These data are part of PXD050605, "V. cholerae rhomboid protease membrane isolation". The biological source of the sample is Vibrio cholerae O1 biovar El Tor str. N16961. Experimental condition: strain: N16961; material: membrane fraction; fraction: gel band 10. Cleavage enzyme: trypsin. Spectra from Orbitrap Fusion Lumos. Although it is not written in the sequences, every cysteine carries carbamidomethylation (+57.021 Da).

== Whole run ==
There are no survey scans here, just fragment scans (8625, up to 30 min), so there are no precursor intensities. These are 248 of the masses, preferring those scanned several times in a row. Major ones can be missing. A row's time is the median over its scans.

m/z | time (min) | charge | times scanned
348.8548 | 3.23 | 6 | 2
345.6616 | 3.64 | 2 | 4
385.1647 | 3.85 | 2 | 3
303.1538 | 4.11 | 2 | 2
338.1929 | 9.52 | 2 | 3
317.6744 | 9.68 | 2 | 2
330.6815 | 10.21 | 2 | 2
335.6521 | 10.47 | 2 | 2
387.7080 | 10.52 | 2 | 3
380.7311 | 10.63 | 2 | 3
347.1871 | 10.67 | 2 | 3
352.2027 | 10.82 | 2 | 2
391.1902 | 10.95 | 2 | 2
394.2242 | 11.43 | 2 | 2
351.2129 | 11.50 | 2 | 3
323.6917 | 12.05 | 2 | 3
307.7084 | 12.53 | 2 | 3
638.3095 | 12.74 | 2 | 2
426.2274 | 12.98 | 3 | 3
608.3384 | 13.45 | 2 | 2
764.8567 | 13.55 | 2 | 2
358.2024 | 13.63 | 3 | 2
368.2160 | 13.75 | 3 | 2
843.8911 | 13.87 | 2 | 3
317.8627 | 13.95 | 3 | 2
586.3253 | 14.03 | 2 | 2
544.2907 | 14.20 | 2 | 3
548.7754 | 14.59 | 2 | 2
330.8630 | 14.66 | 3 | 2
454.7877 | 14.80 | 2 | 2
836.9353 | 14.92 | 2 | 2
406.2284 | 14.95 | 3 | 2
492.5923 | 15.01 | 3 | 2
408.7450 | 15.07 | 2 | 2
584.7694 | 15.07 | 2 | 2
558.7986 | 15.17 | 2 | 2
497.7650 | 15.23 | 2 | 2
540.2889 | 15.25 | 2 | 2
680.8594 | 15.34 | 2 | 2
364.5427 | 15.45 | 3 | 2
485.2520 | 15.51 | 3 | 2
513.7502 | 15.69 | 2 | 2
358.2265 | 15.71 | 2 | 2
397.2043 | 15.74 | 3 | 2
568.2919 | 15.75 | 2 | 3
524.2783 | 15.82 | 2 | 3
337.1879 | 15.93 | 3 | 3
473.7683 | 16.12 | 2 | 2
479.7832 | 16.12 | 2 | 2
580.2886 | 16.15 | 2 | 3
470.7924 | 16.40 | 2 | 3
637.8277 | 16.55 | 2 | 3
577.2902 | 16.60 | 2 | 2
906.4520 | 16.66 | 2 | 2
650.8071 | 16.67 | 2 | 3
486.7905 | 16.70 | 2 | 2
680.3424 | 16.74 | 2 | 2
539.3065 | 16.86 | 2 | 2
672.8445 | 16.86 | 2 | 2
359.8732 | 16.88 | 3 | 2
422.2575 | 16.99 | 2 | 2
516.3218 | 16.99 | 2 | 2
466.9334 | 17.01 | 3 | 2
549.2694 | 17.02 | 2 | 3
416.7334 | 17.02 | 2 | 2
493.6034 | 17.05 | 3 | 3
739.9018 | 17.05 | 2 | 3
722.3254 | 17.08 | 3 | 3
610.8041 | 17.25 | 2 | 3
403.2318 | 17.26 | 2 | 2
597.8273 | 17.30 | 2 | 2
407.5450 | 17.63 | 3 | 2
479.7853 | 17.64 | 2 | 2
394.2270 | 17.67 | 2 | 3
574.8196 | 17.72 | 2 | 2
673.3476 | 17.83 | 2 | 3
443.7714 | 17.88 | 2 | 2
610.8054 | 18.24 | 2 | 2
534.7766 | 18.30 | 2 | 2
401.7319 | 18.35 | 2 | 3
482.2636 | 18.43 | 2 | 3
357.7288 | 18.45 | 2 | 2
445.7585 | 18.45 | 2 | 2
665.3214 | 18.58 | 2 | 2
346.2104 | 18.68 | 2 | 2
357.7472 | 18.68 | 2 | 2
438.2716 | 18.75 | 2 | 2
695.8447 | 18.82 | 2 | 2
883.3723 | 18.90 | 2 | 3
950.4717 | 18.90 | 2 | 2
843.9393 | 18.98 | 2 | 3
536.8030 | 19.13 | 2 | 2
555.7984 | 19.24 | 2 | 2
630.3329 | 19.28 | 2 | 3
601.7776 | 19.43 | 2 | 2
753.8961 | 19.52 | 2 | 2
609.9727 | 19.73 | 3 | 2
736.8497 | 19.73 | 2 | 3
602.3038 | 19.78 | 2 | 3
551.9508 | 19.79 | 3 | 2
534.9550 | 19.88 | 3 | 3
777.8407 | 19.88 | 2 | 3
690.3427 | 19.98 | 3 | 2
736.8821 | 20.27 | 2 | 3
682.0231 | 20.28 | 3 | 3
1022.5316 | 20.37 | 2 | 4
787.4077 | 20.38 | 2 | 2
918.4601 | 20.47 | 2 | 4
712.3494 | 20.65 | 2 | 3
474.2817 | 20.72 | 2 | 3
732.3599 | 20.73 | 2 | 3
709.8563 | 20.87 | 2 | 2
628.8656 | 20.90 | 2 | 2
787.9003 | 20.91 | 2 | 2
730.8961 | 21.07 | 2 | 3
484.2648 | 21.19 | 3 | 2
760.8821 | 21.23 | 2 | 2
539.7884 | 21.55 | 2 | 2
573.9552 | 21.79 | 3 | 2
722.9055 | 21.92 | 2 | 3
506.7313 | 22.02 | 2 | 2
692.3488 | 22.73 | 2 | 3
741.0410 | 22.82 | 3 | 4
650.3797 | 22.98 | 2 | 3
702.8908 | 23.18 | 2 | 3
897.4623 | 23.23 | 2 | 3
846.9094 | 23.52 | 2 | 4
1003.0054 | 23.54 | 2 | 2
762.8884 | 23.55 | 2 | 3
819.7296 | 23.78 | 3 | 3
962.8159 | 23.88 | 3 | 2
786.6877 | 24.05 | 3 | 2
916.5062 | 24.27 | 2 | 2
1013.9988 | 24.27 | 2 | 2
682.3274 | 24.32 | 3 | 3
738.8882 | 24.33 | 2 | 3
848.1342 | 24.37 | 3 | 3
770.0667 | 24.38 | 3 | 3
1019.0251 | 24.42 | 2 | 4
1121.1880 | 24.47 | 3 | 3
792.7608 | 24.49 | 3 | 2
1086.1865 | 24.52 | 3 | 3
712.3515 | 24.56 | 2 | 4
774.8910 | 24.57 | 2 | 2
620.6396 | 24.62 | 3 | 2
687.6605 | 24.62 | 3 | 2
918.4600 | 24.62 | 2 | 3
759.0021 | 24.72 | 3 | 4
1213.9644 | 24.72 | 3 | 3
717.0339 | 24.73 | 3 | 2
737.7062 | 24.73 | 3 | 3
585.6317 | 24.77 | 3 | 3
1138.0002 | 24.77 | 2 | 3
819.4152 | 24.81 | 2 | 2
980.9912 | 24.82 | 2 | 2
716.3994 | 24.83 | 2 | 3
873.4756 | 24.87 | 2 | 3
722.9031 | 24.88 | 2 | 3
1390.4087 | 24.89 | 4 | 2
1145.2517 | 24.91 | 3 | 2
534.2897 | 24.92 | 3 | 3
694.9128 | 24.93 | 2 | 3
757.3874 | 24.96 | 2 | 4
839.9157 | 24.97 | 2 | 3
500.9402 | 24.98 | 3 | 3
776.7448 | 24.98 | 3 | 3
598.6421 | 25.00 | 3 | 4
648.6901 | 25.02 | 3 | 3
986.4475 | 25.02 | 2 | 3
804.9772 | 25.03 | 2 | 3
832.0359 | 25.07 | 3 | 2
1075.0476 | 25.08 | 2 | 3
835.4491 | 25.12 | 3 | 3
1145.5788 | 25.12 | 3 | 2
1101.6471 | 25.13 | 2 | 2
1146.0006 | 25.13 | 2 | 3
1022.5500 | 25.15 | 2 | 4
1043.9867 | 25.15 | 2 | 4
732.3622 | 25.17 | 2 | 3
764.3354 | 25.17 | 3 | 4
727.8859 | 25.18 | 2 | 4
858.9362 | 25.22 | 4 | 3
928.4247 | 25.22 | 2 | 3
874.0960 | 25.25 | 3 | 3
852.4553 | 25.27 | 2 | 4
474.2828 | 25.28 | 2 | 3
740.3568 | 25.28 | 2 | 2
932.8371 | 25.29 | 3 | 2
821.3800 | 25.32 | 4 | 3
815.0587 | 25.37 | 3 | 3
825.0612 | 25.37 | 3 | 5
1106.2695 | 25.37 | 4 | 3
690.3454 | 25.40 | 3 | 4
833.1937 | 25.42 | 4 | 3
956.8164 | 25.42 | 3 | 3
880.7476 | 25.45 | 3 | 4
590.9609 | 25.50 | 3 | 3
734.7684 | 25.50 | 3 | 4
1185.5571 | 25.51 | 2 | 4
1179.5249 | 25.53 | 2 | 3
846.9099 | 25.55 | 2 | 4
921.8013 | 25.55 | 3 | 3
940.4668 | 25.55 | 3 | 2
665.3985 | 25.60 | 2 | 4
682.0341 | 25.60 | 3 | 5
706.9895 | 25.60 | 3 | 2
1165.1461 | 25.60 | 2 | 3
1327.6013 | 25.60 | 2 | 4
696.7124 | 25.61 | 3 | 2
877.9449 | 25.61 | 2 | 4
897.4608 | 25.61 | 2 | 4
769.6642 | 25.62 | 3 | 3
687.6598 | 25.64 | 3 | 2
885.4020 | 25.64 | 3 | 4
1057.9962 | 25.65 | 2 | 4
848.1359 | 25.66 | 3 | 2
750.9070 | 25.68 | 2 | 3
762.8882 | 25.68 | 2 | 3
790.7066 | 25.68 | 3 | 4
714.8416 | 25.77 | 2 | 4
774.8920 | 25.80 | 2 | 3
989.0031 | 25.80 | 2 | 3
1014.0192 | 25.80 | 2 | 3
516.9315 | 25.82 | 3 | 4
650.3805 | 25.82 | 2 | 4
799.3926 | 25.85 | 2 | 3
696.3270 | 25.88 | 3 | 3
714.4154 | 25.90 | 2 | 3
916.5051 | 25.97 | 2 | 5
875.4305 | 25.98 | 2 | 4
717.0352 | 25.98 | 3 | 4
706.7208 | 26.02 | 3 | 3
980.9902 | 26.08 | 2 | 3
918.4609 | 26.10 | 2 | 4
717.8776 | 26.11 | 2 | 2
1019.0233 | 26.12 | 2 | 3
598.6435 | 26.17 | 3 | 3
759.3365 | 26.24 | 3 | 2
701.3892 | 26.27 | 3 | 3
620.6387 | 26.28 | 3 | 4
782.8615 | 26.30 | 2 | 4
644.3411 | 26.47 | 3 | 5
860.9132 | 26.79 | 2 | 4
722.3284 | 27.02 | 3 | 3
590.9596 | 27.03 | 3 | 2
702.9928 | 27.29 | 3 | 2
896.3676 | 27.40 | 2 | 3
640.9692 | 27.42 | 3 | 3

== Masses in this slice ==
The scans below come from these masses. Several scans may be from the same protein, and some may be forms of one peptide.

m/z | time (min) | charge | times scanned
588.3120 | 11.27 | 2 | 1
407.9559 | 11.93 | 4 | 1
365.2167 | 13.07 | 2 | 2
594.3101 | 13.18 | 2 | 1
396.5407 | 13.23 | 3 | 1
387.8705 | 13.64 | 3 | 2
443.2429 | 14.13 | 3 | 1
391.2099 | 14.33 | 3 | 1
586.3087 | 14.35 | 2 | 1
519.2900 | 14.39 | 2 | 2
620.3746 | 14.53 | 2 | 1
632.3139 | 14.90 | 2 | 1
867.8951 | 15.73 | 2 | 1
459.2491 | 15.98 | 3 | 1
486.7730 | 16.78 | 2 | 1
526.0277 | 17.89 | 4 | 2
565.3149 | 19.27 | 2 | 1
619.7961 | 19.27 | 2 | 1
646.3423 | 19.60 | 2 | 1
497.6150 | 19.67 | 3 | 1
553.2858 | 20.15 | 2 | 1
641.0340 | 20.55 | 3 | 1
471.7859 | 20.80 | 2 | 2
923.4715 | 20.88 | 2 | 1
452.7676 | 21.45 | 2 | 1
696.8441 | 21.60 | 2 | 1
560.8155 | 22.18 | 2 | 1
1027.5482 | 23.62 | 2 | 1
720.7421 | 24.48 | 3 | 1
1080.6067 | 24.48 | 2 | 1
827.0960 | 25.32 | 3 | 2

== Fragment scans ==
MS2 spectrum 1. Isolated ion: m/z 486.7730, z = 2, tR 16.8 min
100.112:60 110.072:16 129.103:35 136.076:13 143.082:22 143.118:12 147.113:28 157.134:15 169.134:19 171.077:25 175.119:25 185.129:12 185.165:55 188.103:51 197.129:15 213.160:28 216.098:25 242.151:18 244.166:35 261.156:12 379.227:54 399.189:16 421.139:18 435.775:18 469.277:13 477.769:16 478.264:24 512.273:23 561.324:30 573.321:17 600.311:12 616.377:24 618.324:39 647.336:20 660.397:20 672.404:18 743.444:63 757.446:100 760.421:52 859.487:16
Peaks accounted for: 147.11 y1 +K, 561.32 y5, 660.40 y6 +V, 757.45 y7 +P, 379.23 y7²⁺, 216.10 b2 +NT, 129.10 y1-H2O, 188.10 a2, 477.77 precursor-H2O²⁺, 478.26 precursor-NH3²⁺, 399.19 PVSD internal, 512.27 PVSDL internal
Candidates:
1. NTPVSDLVK | confident
From: Transcription termination factor Rho (rho, Q9KV50)

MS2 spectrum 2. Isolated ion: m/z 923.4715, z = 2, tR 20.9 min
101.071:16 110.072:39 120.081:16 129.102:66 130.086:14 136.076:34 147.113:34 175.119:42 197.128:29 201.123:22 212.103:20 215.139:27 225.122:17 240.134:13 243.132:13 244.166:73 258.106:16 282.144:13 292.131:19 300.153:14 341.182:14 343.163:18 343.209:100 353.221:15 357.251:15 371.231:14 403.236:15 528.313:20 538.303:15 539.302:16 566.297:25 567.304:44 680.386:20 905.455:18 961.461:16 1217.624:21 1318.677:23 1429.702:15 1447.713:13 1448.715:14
Peaks accounted for: 147.11 y1 +K, 244.17 y2 +P, 528.31 y5 +GIN, 1217.62 y12, 1318.68 y13 +T, 1447.71 y14 +E, 243.13 b2 +EI, 300.15 b3 +G, 129.10 y1-H2O, 130.09 y1-NH3, 341.18 y3-NH3, 1429.70 y14-H2O, 225.12 b2-H2O, 282.14 b3-H2O, 215.14 a2, 101.07 imm(Q), 120.08 imm(F), 1448.72 y14 iso1
Candidates:
1. EIGVETGGSNVQFGINPK | probable
From: Carbamoyl phosphate synthase large chain (carB, Q9KPH9)

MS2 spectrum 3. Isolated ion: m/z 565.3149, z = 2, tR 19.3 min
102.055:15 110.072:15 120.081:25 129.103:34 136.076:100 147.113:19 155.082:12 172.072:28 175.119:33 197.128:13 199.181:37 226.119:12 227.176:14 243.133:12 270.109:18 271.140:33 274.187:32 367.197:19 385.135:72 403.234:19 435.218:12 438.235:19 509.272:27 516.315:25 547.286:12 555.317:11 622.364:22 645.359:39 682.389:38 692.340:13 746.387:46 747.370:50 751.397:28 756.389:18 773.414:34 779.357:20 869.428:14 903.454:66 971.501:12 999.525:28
Peaks accounted for: 175.12 y1 +R, 747.37 y6, 903.45 y8 +GV, 227.18 b2 +LL, 999.53 y9-NH3, 199.18 a2, 102.06 imm(E)
Candidates:
1. LLGVSENEIR | probable
From: Carbamoyl phosphate synthase large chain (carB, Q9KPH9)

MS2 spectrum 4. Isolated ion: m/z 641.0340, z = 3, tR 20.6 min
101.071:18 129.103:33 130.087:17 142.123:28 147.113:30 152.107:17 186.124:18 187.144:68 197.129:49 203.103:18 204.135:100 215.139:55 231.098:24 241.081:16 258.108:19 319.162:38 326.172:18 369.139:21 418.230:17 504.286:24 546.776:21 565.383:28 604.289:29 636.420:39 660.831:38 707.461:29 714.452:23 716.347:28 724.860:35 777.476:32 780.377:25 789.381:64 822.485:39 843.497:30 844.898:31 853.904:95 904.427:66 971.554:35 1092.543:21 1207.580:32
Peaks accounted for: 147.11 y1 +K, 714.45 y6, 843.50 y7 +E, 971.55 y9 +GA, 565.38 b5, 636.42 b6 +A, 707.46 b7 +A, 822.49 b8 +D, 504.29 b10²⁺ +QG, 129.10 y1-H2O, 130.09 y1-NH3, 258.11 AAD internal, 101.07 imm(Q)
Candidates:
1. RPVVIAADQGAEVQQLVK | confident
From: Biopolymer transport protein exbD1 (exbD1, O52044)
Probably co-isolated: LTEEQLDNFRQEVDGK (3+, m/z 640.98): 204.14 y2, 215.14 b2, 319.16 y3, 418.23 y4, 1092.54 y9, 1207.58 y10

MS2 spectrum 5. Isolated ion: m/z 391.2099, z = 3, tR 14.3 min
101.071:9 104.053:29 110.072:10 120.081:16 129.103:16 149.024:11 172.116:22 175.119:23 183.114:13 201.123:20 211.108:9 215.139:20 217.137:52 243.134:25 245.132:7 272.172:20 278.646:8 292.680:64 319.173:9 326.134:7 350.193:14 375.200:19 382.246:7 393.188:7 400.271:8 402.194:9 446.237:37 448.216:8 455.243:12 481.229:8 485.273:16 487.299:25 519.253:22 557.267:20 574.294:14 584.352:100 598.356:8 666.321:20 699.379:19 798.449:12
Peaks accounted for: 175.12 y1 +R, 272.17 y2 +P, 400.27 y3 +K, 487.30 y4 +S, 584.35 y5 +P, 292.68 y5²⁺, 699.38 y6 +D, 350.19 y6²⁺, 798.45 y7 +V, 245.13 b2 +ML, 455.24 y8-H2O²⁺, 217.14 a2, 215.14 LE-CO internal, 243.13 LE internal, 104.05 imm(M)
Candidates:
1. MLEVDPSKPR | confident
From: DNA-binding dual transcriptional regulator OmpR (VC_2714, Q9KNL8)
Probably co-isolated: KIADGLQAAER (3+, m/z 391.22): 375.20 y3, 446.24 y4, 485.27 b5, 574.29 y5, 598.36 b6

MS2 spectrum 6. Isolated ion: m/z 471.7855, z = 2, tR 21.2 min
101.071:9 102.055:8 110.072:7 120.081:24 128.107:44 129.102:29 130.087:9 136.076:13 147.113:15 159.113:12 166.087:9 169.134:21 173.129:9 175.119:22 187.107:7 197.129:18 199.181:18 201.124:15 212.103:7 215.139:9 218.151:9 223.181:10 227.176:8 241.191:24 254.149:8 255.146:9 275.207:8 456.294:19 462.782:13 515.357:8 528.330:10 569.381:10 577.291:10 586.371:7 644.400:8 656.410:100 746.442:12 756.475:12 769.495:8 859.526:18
Peaks accounted for: 147.11 y1 +K, 218.15 y2 +A, 515.36 y5 +ALL, 644.40 y6 +E, 129.10 y1-H2O, 130.09 y1-NH3, 201.12 y2-NH3, 101.07 a1, 462.78 precursor-H2O²⁺, 102.06 imm(E)
Candidates:
1. QGLEALLAK | probable
From: Nucleotide-binding protein VC_1508 (VC_1508, Q9KRX5)

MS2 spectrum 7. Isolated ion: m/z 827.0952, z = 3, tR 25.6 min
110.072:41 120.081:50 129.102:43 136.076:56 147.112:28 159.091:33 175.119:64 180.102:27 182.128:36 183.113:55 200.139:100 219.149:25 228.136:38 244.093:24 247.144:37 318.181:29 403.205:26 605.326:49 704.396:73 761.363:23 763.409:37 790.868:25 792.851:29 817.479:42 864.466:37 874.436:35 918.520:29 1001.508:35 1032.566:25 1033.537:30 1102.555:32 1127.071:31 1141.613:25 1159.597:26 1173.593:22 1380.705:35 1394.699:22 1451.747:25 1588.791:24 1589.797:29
Peaks accounted for: 175.12 y1 +R, 605.33 y5, 704.40 y6 +V, 817.48 y7 +I, 918.52 y8 +T, 1032.57 y9 +N, 1380.71 y12 +SFN, 1451.75 y13 +A, 1588.79 y14 +H, 1033.54 y19²⁺, 228.14 b2 +QV, 761.36 b8-NH3, 874.44 b9-NH3, 200.14 a2, 244.09 ADG internal, 110.07 imm(H), 120.08 imm(F), 1589.80 y14 iso1
Candidates:
1. QVADGVAHIHASFNNTIVTITDR | confident
From: Small ribosomal subunit protein uS11 (rpsK, P66367)

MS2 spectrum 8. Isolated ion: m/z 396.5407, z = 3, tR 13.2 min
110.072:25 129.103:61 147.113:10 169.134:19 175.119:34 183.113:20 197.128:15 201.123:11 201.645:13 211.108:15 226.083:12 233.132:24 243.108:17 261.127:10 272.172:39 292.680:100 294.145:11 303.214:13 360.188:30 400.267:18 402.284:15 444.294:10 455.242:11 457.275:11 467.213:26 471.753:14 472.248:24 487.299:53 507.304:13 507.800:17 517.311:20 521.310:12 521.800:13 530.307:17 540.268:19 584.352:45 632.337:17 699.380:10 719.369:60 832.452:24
Against scan 5, the neutral mass is about 15.99 Da heavier. Recurring here: that scan's y1, y2, y3, y4, y5, y5²⁺ and y6. Shifted by that mass: that scan's b2 to 261.13.
Peaks accounted for: 175.12 y1 +R, 272.17 y2 +P, 400.27 y3 +K, 487.30 y4 +S, 584.35 y5 +P, 292.68 y5²⁺, 699.38 y6 +D, 261.13 b2 +M(ox)L, 455.24 y8-H2O²⁺, 197.13 b2-CH4SO, 540.27 b5-CH4SO, 233.13 a2
Candidates:
1. M(ox)LEVDPSKPR | confident
From: DNA-binding dual transcriptional regulator OmpR (VC_2714, Q9KNL8)

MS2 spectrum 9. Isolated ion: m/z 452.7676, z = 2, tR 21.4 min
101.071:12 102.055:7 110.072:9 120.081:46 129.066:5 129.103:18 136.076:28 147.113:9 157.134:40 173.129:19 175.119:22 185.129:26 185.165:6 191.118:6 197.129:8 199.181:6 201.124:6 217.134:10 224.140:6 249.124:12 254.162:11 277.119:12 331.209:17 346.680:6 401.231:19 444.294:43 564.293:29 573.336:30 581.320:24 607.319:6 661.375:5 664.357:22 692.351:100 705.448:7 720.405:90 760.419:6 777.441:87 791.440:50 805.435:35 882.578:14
Peaks accounted for: 175.12 y1 +R, 331.21 y3 +GV, 444.29 y4 +L, 573.34 y5 +E, 720.41 y6 +F, 791.44 y7 +A, 185.13 b2 +LA, 157.13 a2, 249.12 FE-CO internal, 277.12 FE internal, 102.06 imm(E), 120.08 imm(F)
Candidates:
1. LAFELGVR | confident
From: Carbamoyl phosphate synthase large chain (carB, Q9KPH9)

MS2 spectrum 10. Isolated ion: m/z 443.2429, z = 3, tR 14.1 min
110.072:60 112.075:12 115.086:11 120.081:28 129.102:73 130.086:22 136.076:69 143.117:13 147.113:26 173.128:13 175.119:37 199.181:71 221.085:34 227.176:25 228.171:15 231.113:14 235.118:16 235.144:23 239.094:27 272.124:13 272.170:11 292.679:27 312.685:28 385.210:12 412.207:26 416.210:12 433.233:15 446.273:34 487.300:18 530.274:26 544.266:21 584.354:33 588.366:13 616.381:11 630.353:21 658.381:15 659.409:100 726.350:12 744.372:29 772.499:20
Compared with scan 5, this peptide measures about 156.10 Da heavier. Recurring here: scan 5's y1, y2, y4, y5 and y5²⁺.
Peaks accounted for: 175.12 y1 +R, 272.17 y2 +P, 487.30 y4 +SK, 584.35 y5 +P, 292.68 y5²⁺, 530.27 b4, 744.37 b6 +VD, 235.14 y4-H2O²⁺, 726.35 b6-H2O, 412.21 b7-H2O²⁺
Candidates:
1. RMLEVDPSKPR | confident
From: DNA-binding dual transcriptional regulator OmpR (VC_2714, Q9KNL8)

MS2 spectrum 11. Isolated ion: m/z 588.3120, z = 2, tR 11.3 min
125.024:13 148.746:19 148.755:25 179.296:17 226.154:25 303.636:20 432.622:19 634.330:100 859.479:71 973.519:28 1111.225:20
Peaks accounted for: 634.33 y5, 859.48 y7 +PK, 973.52 y8 +N, 226.15 PK internal
Candidates:
1. TTNPKPAYQR | probable
From: Uridylate kinase (pyrH, Q9KPV4)

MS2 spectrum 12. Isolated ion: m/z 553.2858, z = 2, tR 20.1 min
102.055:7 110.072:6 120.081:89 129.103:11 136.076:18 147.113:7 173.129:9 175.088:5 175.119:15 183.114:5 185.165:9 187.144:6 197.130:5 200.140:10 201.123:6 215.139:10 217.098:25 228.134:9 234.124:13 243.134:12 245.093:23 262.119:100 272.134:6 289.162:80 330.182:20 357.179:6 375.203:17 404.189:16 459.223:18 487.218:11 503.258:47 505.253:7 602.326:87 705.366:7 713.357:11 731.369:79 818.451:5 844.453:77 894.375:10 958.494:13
Peaks accounted for: 175.12 y1 +R, 289.16 y2 +N, 404.19 y3 +D, 503.26 y4 +V, 602.33 y5 +V, 731.37 y6 +E, 844.45 y7 +L, 958.49 y8 +N, 262.12 b2 +FN, 375.20 b3 +L, 272.13 y2-NH3, 713.36 y6-H2O, 357.18 y6-H2O²⁺, 245.09 b2-NH3, 487.22 b4-NH3, 234.12 a2, 200.14 NL-CO internal, 215.14 LE-CO internal, 228.13 NL internal, 243.13 LE internal, 102.06 imm(E), 120.08 imm(F)
Candidates:
1. FNLEVVDNR | confident
From: Lipoprotein (VC_A0556, Q9KM33)

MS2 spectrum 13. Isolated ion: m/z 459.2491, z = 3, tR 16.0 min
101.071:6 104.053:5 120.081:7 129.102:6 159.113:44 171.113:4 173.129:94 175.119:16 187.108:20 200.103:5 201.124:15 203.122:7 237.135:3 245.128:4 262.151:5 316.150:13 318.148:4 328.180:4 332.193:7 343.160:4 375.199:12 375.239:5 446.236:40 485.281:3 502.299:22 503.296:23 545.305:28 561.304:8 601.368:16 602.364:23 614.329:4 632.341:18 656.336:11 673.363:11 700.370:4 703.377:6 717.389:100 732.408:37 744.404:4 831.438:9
Peaks accounted for: 175.12 y1 +R, 375.20 y3 +AE, 446.24 y4 +A, 545.31 y5 +V, 673.36 y6 +Q, 744.40 y7 +A, 561.30 b5, 632.34 b6 +A, 703.38 b7 +A, 831.44 b8 +Q, 656.34 y6-NH3, 328.18 y6-H2O²⁺, 614.33 b6-H2O, 101.07 imm(Q), 120.08 imm(F)
Candidates:
1. KSTPFAAQVAAER | confident
From: Small ribosomal subunit protein uS11 (rpsK, P66367)
Probably co-isolated: SVMVGLGQK (2+, m/z 459.76): 187.11 b2, 318.15 b3, 332.19 y3, 502.30 y5, 601.37 y6, 732.41 y7

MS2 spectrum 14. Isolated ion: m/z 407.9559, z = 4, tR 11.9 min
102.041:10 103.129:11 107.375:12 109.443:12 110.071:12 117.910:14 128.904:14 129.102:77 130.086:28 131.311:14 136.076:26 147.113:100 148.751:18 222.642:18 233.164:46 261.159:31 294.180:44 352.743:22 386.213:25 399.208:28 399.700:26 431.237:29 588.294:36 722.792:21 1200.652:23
Peaks accounted for: no ion series assigned
Candidates: unidentified

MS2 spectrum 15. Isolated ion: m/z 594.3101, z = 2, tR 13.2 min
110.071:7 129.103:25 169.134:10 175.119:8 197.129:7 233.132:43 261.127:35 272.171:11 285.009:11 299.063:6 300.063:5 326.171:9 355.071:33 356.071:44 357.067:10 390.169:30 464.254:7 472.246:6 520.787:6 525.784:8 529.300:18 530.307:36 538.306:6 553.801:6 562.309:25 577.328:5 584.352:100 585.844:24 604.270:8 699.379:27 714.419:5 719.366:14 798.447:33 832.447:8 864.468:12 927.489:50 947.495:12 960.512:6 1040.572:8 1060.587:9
Same neutral mass as scan 8, in a different charge state and at about the same time. The peaks in common include that scan's b2, y1, y2, y5 and y6.
Peaks accounted for: 175.12 y1 +R, 272.17 y2 +P, 584.35 y5 +PSK, 699.38 y6 +D, 798.45 y7 +V, 927.49 y8 +E, 464.25 y8²⁺, 1040.57 y9 +L, 520.79 y9²⁺, 261.13 b2 +M(ox)L, 390.17 b3 +E, 604.27 b5 +VD, 197.13 b2-CH4SO, 326.17 b3-CH4SO, 233.13 a2, 562.31 precursor-CH4SO²⁺
Candidates:
1. M(ox)LEVDPSKPR | confident
From: DNA-binding dual transcriptional regulator OmpR (VC_2714, Q9KNL8)

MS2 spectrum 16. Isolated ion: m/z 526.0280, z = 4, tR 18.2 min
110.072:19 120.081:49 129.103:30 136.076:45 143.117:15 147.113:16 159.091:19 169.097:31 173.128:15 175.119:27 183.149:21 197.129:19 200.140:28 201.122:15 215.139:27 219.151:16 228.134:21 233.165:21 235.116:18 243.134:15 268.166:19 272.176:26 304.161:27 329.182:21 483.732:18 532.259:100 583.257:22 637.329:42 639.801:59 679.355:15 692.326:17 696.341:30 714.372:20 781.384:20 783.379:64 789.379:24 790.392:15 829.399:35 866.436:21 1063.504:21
Peaks accounted for: 147.11 y1 +K, 714.37 y6, 829.40 y7 +N(deam), 483.73 y8²⁺ +H, 1063.50 y9 +P, 532.26 y9²⁺, 637.33 y11²⁺ +PI, 215.14 b2 +IT, 329.18 b3 +N, 129.10 y1-H2O, 197.13 b2-H2O, 110.07 imm(H)
Candidates:
1. ITNIVDATPIPHN(deam)GCRPPK | probable
From: Small ribosomal subunit protein uS11 (rpsK, P66367)

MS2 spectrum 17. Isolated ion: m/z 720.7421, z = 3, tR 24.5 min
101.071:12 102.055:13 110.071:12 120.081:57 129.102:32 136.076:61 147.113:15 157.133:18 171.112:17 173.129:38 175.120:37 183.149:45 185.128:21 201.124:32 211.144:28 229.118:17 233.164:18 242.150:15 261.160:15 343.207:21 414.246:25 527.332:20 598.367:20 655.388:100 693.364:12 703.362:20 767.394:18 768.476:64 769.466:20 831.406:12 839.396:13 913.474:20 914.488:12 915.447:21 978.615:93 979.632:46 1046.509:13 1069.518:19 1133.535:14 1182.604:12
Peaks accounted for: 175.12 y1 +R, 343.21 y3 +AP, 414.25 y4 +A, 527.33 y5 +I, 598.37 y6 +A, 655.39 y7 +G, 768.48 y8 +L, 978.62 y10 +PI, 261.16 b2 +LF, 1069.52 b10, 1182.60 b11 +L, 693.36 b6-H2O, 233.16 a2, 157.13 AL-CO internal, 171.11 LG internal, 183.15 LP-CO internal, 185.13 AL internal, 211.14 LP internal, 242.15 GAL internal, 102.06 imm(E), 120.08 imm(F), 136.08 imm(Y)
Candidates:
1. LFTYVSETGALPILGAIAAPR | confident
From: Ferritin (VC_0078, Q9KVR1)

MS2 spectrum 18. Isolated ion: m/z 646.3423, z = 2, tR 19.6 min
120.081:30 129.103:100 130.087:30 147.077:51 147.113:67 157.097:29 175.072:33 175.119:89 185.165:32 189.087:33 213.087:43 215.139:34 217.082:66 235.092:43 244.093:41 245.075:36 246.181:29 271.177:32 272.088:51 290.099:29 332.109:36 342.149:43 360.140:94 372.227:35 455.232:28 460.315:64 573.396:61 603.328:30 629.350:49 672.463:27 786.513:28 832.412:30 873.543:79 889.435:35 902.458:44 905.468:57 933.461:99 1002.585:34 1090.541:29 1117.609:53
Peaks accounted for: 147.11 y1 +K, 246.18 y2 +V, 460.32 y4 +TL, 573.40 y5 +I, 672.46 y6 +V, 786.51 y7 +N, 873.54 y8 +S, 1002.59 y9 +E, 1117.61 y10 +D, 175.07 b2 +SS, 290.10 b3 +D, 129.10 y1-H2O, 130.09 y1-NH3, 272.09 b3-H2O, 147.08 a2, 332.11 SDE internal
Candidates:
1. SSDESNVITLVK | confident
From: Uncharacterized protein (VC_1189, Q9KSR7)

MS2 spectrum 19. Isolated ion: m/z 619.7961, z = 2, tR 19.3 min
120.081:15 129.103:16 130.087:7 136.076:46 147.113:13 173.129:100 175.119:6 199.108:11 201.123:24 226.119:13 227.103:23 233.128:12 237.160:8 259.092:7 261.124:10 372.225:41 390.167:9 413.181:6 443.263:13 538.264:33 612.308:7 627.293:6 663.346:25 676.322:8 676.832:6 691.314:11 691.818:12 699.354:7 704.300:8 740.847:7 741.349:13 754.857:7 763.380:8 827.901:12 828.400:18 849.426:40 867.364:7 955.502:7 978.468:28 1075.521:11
Peaks accounted for: 147.11 y1 +K, 372.23 y3 +PQ, 443.26 y4 +A, 663.35 y6 +GY, 849.43 y7 +W, 978.47 y8 +E, 1075.52 y9 +P, 538.26 y9²⁺, 261.12 b2 +YP, 390.17 b3 +E, 867.36 b7, 129.10 y1-H2O, 130.09 y1-NH3, 233.13 a2, 199.11 PE-CO internal, 226.12 PQ internal, 227.10 PE internal, 413.18 PEW internal, 704.30 PEWGYA internal, 136.08 imm(Y)
Candidates:
1. YPEWGYAPQK | confident
From: Protein F-related protein (VC_A0659, Q9KLT2)

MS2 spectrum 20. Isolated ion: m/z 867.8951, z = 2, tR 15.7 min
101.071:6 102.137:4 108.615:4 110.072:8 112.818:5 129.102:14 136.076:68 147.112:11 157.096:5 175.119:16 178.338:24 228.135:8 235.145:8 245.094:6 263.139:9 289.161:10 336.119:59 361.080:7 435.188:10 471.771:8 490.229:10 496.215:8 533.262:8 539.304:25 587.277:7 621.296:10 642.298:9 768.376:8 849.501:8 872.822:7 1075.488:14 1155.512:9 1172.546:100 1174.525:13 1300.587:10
Peaks accounted for: 175.12 y1 +R, 289.16 y2 +N, 539.30 y4 +LH, 768.38 y6 +ND, 1075.49 y9 +GSY, 1172.55 y10 +P, 1300.59 y11 +Q, 336.12 b3 +GDY, 435.19 b4 +V, 1155.51 y10-NH3, 228.14 VQ internal, 235.15 YV-CO internal, 263.14 YV internal, 101.07 imm(Q), 110.07 imm(H), 136.08 imm(Y)
Candidates:
1. GDYVQPGSYNDLHNR | confident
From: DUF3696 domain-containing protein (VC_A0200, Q9KMW6)

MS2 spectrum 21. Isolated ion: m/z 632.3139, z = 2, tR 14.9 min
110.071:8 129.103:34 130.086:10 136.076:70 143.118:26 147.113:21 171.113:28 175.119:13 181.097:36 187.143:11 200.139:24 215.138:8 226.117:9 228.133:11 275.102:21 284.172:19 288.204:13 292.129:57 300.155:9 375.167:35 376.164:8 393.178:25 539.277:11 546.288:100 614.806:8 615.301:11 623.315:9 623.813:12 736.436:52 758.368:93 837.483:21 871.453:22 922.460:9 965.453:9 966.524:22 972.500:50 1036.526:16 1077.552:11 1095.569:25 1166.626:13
Peaks accounted for: 147.11 y1 +K, 546.29 y5, 758.37 y7 +PD, 871.45 y8 +L, 972.50 y9 +T, 292.13 b2 +YQ, 393.18 b3 +T, 129.10 y1-H2O, 130.09 y1-NH3, 275.10 b2-NH3, 375.17 b3-H2O, 623.32 precursor-H2O²⁺, 187.14 TL-CO internal, 215.14 TL internal, 136.08 imm(Y), 623.81 precursor-H2O²⁺ iso1
Candidates:
1. YQTLPDPSSQK | confident
From: Toxin coregulated pilus biosynthesis protein H (tcpH, P29489)

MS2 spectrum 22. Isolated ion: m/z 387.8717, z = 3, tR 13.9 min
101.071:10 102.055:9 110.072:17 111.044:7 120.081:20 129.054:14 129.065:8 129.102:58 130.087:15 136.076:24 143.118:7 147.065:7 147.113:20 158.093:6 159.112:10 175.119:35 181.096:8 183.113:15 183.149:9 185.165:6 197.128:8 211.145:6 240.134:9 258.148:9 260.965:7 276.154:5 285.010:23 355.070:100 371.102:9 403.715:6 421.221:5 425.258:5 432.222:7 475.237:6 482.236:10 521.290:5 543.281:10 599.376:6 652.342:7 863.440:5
Peaks accounted for: no ion series assigned
Candidates: not identified

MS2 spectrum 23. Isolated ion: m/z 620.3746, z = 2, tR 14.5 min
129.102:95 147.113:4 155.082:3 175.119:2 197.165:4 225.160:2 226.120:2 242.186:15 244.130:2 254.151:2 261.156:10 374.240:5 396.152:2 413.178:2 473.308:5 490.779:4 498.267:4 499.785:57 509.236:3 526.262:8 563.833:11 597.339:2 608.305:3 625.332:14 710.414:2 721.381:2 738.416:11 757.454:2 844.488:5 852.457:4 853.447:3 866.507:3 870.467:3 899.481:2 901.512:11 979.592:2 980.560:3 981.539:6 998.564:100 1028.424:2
Peaks accounted for: 175.12 y1 +R, 998.56 y9, 499.79 y9²⁺, 242.19 b2 +KI, 738.42 b7, 866.51 y8-H2O, 980.56 y9-H2O, 981.54 y9-NH3, 490.78 y9-H2O²⁺, 225.16 b2-NH3, 721.38 b7-NH3
Candidates:
1. KINDGIPILTR | likely
From: Type II secretion system protein E (F0M16_10595, A0A5B1C202), if the peptide is right

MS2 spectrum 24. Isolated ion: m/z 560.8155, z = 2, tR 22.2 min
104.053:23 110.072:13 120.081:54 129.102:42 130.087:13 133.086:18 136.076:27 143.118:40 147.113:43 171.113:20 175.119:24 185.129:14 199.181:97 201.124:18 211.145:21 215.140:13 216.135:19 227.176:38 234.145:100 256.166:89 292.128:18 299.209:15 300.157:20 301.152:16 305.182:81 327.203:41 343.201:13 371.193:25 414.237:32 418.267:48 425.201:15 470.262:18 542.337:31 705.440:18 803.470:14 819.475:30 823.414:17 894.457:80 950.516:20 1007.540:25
Peaks accounted for: 147.11 y1 +K, 705.44 y6, 819.48 y7 +N, 950.52 y8 +M, 171.11 b2 +GL, 129.10 y1-H2O, 130.09 y1-NH3, 299.21 y3-H2O, 143.12 a2, 104.05 imm(M), 120.08 imm(F)
Candidates:
1. GLMNIQFAVK | probable
From: Carbamoyl phosphate synthase large chain (carB, Q9KPH9)

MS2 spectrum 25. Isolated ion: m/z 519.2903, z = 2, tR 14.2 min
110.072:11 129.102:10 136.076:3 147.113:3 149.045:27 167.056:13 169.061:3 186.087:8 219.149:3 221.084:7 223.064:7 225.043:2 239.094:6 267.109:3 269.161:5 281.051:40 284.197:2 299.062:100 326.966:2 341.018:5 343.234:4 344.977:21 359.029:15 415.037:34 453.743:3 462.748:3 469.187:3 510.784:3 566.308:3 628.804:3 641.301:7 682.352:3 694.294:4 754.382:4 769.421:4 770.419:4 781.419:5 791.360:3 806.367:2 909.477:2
Peaks accounted for: 269.16 y2 +HI, 682.35 y7, 781.42 y8 +V, 909.48 y9 +Q, 769.42 b8, 453.74 b9²⁺ +H, 110.07 imm(H), 770.42 b8 iso1
Candidates:
1. KQVADGVAHI | probable
From: Small ribosomal subunit protein uS11 (rpsK, P66367)

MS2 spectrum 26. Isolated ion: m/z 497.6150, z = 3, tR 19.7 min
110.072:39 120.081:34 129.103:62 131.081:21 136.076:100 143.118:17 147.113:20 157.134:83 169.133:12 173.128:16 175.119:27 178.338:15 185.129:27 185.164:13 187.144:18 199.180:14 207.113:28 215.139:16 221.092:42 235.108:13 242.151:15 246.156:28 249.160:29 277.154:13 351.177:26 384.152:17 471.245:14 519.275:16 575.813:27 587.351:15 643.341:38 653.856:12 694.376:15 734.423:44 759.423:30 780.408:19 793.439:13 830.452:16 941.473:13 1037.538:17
Peaks accounted for: 175.12 y1 +R, 643.34 y5, 780.41 y6 +H, 1037.54 y9 +GTV, 519.28 y9²⁺, 575.81 y10²⁺ +I, 653.86 y12²⁺ +GV, 185.13 b2 +AI, 242.15 b3 +G, 157.13 a2, 110.07 imm(H)
Candidates:
1. AIGVIGTVHPELER | confident
From: Phenylalanine--tRNA ligase beta subunit (pheT, Q9KSN6)

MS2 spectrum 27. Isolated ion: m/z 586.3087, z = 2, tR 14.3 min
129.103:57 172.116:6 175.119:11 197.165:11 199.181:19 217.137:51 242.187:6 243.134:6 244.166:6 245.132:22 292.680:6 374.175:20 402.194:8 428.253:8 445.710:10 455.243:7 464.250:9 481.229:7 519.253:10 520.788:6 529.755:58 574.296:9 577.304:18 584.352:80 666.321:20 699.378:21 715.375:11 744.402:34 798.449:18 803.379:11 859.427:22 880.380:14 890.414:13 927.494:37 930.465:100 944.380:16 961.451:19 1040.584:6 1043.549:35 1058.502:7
The same neutral mass as scan 5, at another charge and at about the same time. Shared peaks include that scan's b2, y1, y5, y5²⁺, y6 and y7.
Peaks accounted for: 175.12 y1 +R, 584.35 y5, 292.68 y5²⁺, 699.38 y6 +D, 798.45 y7 +V, 927.49 y8 +E, 464.25 y8²⁺, 1040.58 y9 +L, 520.79 y9²⁺, 245.13 b2 +ML, 374.18 b3 +E, 455.24 y8-H2O²⁺, 217.14 a2, 577.30 precursor-H2O²⁺
Candidates:
1. MLEVDPSKPR | confident
From: DNA-binding dual transcriptional regulator OmpR (VC_2714, Q9KNL8)
Probably co-isolated: KIADGLQAAER (2+, m/z 586.33): 242.19 b2, 428.25 b4, 574.30 y5, 744.40 y7, 859.43 y8, 930.47 y9, 1043.55 y10

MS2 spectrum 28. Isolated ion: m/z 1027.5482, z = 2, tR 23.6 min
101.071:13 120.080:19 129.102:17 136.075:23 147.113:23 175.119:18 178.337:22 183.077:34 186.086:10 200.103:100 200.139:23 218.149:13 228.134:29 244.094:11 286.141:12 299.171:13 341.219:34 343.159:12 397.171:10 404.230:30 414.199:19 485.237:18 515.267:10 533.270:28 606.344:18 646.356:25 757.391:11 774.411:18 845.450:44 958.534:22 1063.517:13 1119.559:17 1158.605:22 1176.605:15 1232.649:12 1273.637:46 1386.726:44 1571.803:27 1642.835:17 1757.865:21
Peaks accounted for: 147.11 y1 +K, 606.34 y6, 1063.52 y10, 1176.61 y11 +I, 228.13 b2 +NL, 341.22 b3 +L, 129.10 y1-H2O, 1158.61 y11-H2O, 1386.73 y13-NH3, 200.14 a2, 101.07 imm(Q), 120.08 imm(F), 136.08 imm(Y)
Candidates:
1. NLLFYQVINEDVGTTTVK | probable
From: DUF3696 domain-containing protein (VC_A0200, Q9KMW6)

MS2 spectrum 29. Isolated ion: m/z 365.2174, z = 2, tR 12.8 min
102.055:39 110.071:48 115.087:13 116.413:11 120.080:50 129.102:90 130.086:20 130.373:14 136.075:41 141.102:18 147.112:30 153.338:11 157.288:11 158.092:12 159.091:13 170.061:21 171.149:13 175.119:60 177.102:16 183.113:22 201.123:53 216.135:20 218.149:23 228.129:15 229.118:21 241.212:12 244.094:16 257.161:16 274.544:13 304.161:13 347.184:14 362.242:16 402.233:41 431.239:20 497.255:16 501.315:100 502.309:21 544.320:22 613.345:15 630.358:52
Peaks accounted for: no ion series assigned
Candidates: none found

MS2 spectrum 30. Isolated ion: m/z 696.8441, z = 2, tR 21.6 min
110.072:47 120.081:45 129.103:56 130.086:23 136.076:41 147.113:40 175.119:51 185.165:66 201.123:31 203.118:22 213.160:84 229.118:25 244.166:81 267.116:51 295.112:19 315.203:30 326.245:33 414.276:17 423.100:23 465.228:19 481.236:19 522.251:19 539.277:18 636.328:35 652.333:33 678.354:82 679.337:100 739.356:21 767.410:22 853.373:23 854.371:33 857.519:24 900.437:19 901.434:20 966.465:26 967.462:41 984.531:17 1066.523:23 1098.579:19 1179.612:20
Peaks accounted for: 147.11 y1 +K, 244.17 y2 +P, 315.20 y3 +A, 414.28 y4 +V, 984.53 y9, 1098.58 y10 +N, 295.11 b2 +M(ox)F, 129.10 y1-H2O, 130.09 y1-NH3, 267.12 a2, 120.08 imm(F)
Candidates:
1. M(ox)FNDNLLDVAPK | confident
From: Protein F-related protein (VC_A0659, Q9KLT2)

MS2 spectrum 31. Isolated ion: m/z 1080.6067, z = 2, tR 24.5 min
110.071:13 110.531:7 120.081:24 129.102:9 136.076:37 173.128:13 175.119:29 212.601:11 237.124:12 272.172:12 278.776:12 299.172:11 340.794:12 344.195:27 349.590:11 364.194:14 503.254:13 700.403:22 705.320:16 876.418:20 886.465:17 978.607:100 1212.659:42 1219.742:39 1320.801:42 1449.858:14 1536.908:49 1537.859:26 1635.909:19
Peaks accounted for: 175.12 y1 +R, 272.17 y2 +P, 978.61 y10, 1219.74 y13 +GAL, 1320.80 y14 +T, 1449.86 y15 +E, 344.20 b3-H2O, 120.08 imm(F), 136.08 imm(Y)
Candidates:
1. LFTYVSETGALPILGAIAAPR | probable
From: Ferritin (VC_0078, Q9KVR1)

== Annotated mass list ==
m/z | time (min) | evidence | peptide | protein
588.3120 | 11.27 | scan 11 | TTNPKPAYQR | pyrH
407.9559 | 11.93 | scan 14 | unknown | -
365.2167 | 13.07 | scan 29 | unknown | -
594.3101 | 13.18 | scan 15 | M(ox)LEVDPSKPR | DNA-binding dual transcriptional regulator OmpR (Q9KNL8)
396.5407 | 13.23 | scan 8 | M(ox)LEVDPSKPR | DNA-binding dual transcriptional regulator OmpR (Q9KNL8)
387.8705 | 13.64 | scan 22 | unknown | -
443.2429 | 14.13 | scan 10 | RMLEVDPSKPR | DNA-binding dual transcriptional regulator OmpR (Q9KNL8)
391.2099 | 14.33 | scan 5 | MLEVDPSKPR | DNA-binding dual transcriptional regulator OmpR (Q9KNL8)
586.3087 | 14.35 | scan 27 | MLEVDPSKPR | DNA-binding dual transcriptional regulator OmpR (Q9KNL8)
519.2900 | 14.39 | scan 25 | KQVADGVAHI | rpsK
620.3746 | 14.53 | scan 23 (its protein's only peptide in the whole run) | KINDGIPILTR (uncertain) | Type II secretion system protein E (A0A5B1C202), if the peptide is right (rests on one peptide)
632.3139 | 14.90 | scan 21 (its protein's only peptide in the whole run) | YQTLPDPSSQK | tcpH (rests on one peptide)
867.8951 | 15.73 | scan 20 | GDYVQPGSYNDLHNR | DUF3696 domain-containing protein (Q9KMW6)
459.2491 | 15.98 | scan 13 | KSTPFAAQVAAER | rpsK
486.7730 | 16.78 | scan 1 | NTPVSDLVK | rho
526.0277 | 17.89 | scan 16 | ITNIVDATPIPHN(deam)GCRPPK | rpsK
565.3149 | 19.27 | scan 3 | LLGVSENEIR | carB
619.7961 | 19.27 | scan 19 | YPEWGYAPQK | Protein F-related protein (Q9KLT2)
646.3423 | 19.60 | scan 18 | SSDESNVITLVK | Uncharacterized protein (Q9KSR7)
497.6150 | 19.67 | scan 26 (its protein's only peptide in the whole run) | AIGVIGTVHPELER | pheT (rests on one peptide)
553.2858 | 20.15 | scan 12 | FNLEVVDNR | Lipoprotein (Q9KM33)
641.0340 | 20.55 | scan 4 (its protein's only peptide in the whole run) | RPVVIAADQGAEVQQLVK | exbD1 (rests on one peptide)
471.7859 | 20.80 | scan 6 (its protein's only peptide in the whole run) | QGLEALLAK | VC_1508 (rests on one peptide)
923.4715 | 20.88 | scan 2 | EIGVETGGSNVQFGINPK | carB
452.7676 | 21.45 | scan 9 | LAFELGVR | carB
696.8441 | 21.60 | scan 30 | M(ox)FNDNLLDVAPK | Protein F-related protein (Q9KLT2)
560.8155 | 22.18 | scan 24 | GLMNIQFAVK | carB
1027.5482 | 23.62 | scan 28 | NLLFYQVINEDVGTTTVK | DUF3696 domain-containing protein (Q9KMW6)
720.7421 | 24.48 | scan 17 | LFTYVSETGALPILGAIAAPR | Ferritin (Q9KVR1)
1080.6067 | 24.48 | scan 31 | LFTYVSETGALPILGAIAAPR | Ferritin (Q9KVR1)
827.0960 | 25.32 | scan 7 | QVADGVAHIHASFNNTIVTITDR | rpsK

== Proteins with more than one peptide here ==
- Scans 2, 3, 9 and 24: 4 peptides of Carbamoyl phosphate synthase large chain (carB, Q9KPH9). These scans cover residues 274-291, 505-514 and 815-832 of its 1076 residues.
- Scans 5, 8, 10, 15 and 27: 2 peptides of DNA-binding dual transcriptional regulator OmpR (VC_2714, Q9KNL8). These scans cover residues 210-220 of its 240 residues.
- Scans 7, 13, 16 and 25: 4 peptides of Small ribosomal subunit protein uS11 (rpsK, P66367). These scans cover residues 14-37, 57-69 and 107-125 of its 129 residues.
- Scans 19 and 30: 2 peptides of Protein F-related protein (VC_A0659, Q9KLT2). These scans cover residues 26-37 and 44-53 of its 207 residues.
- Scans 20 and 28: 2 peptides of DUF3696 domain-containing protein (VC_A0200, Q9KMW6). These scans cover residues 57-71 and 323-340 of its 374 residues.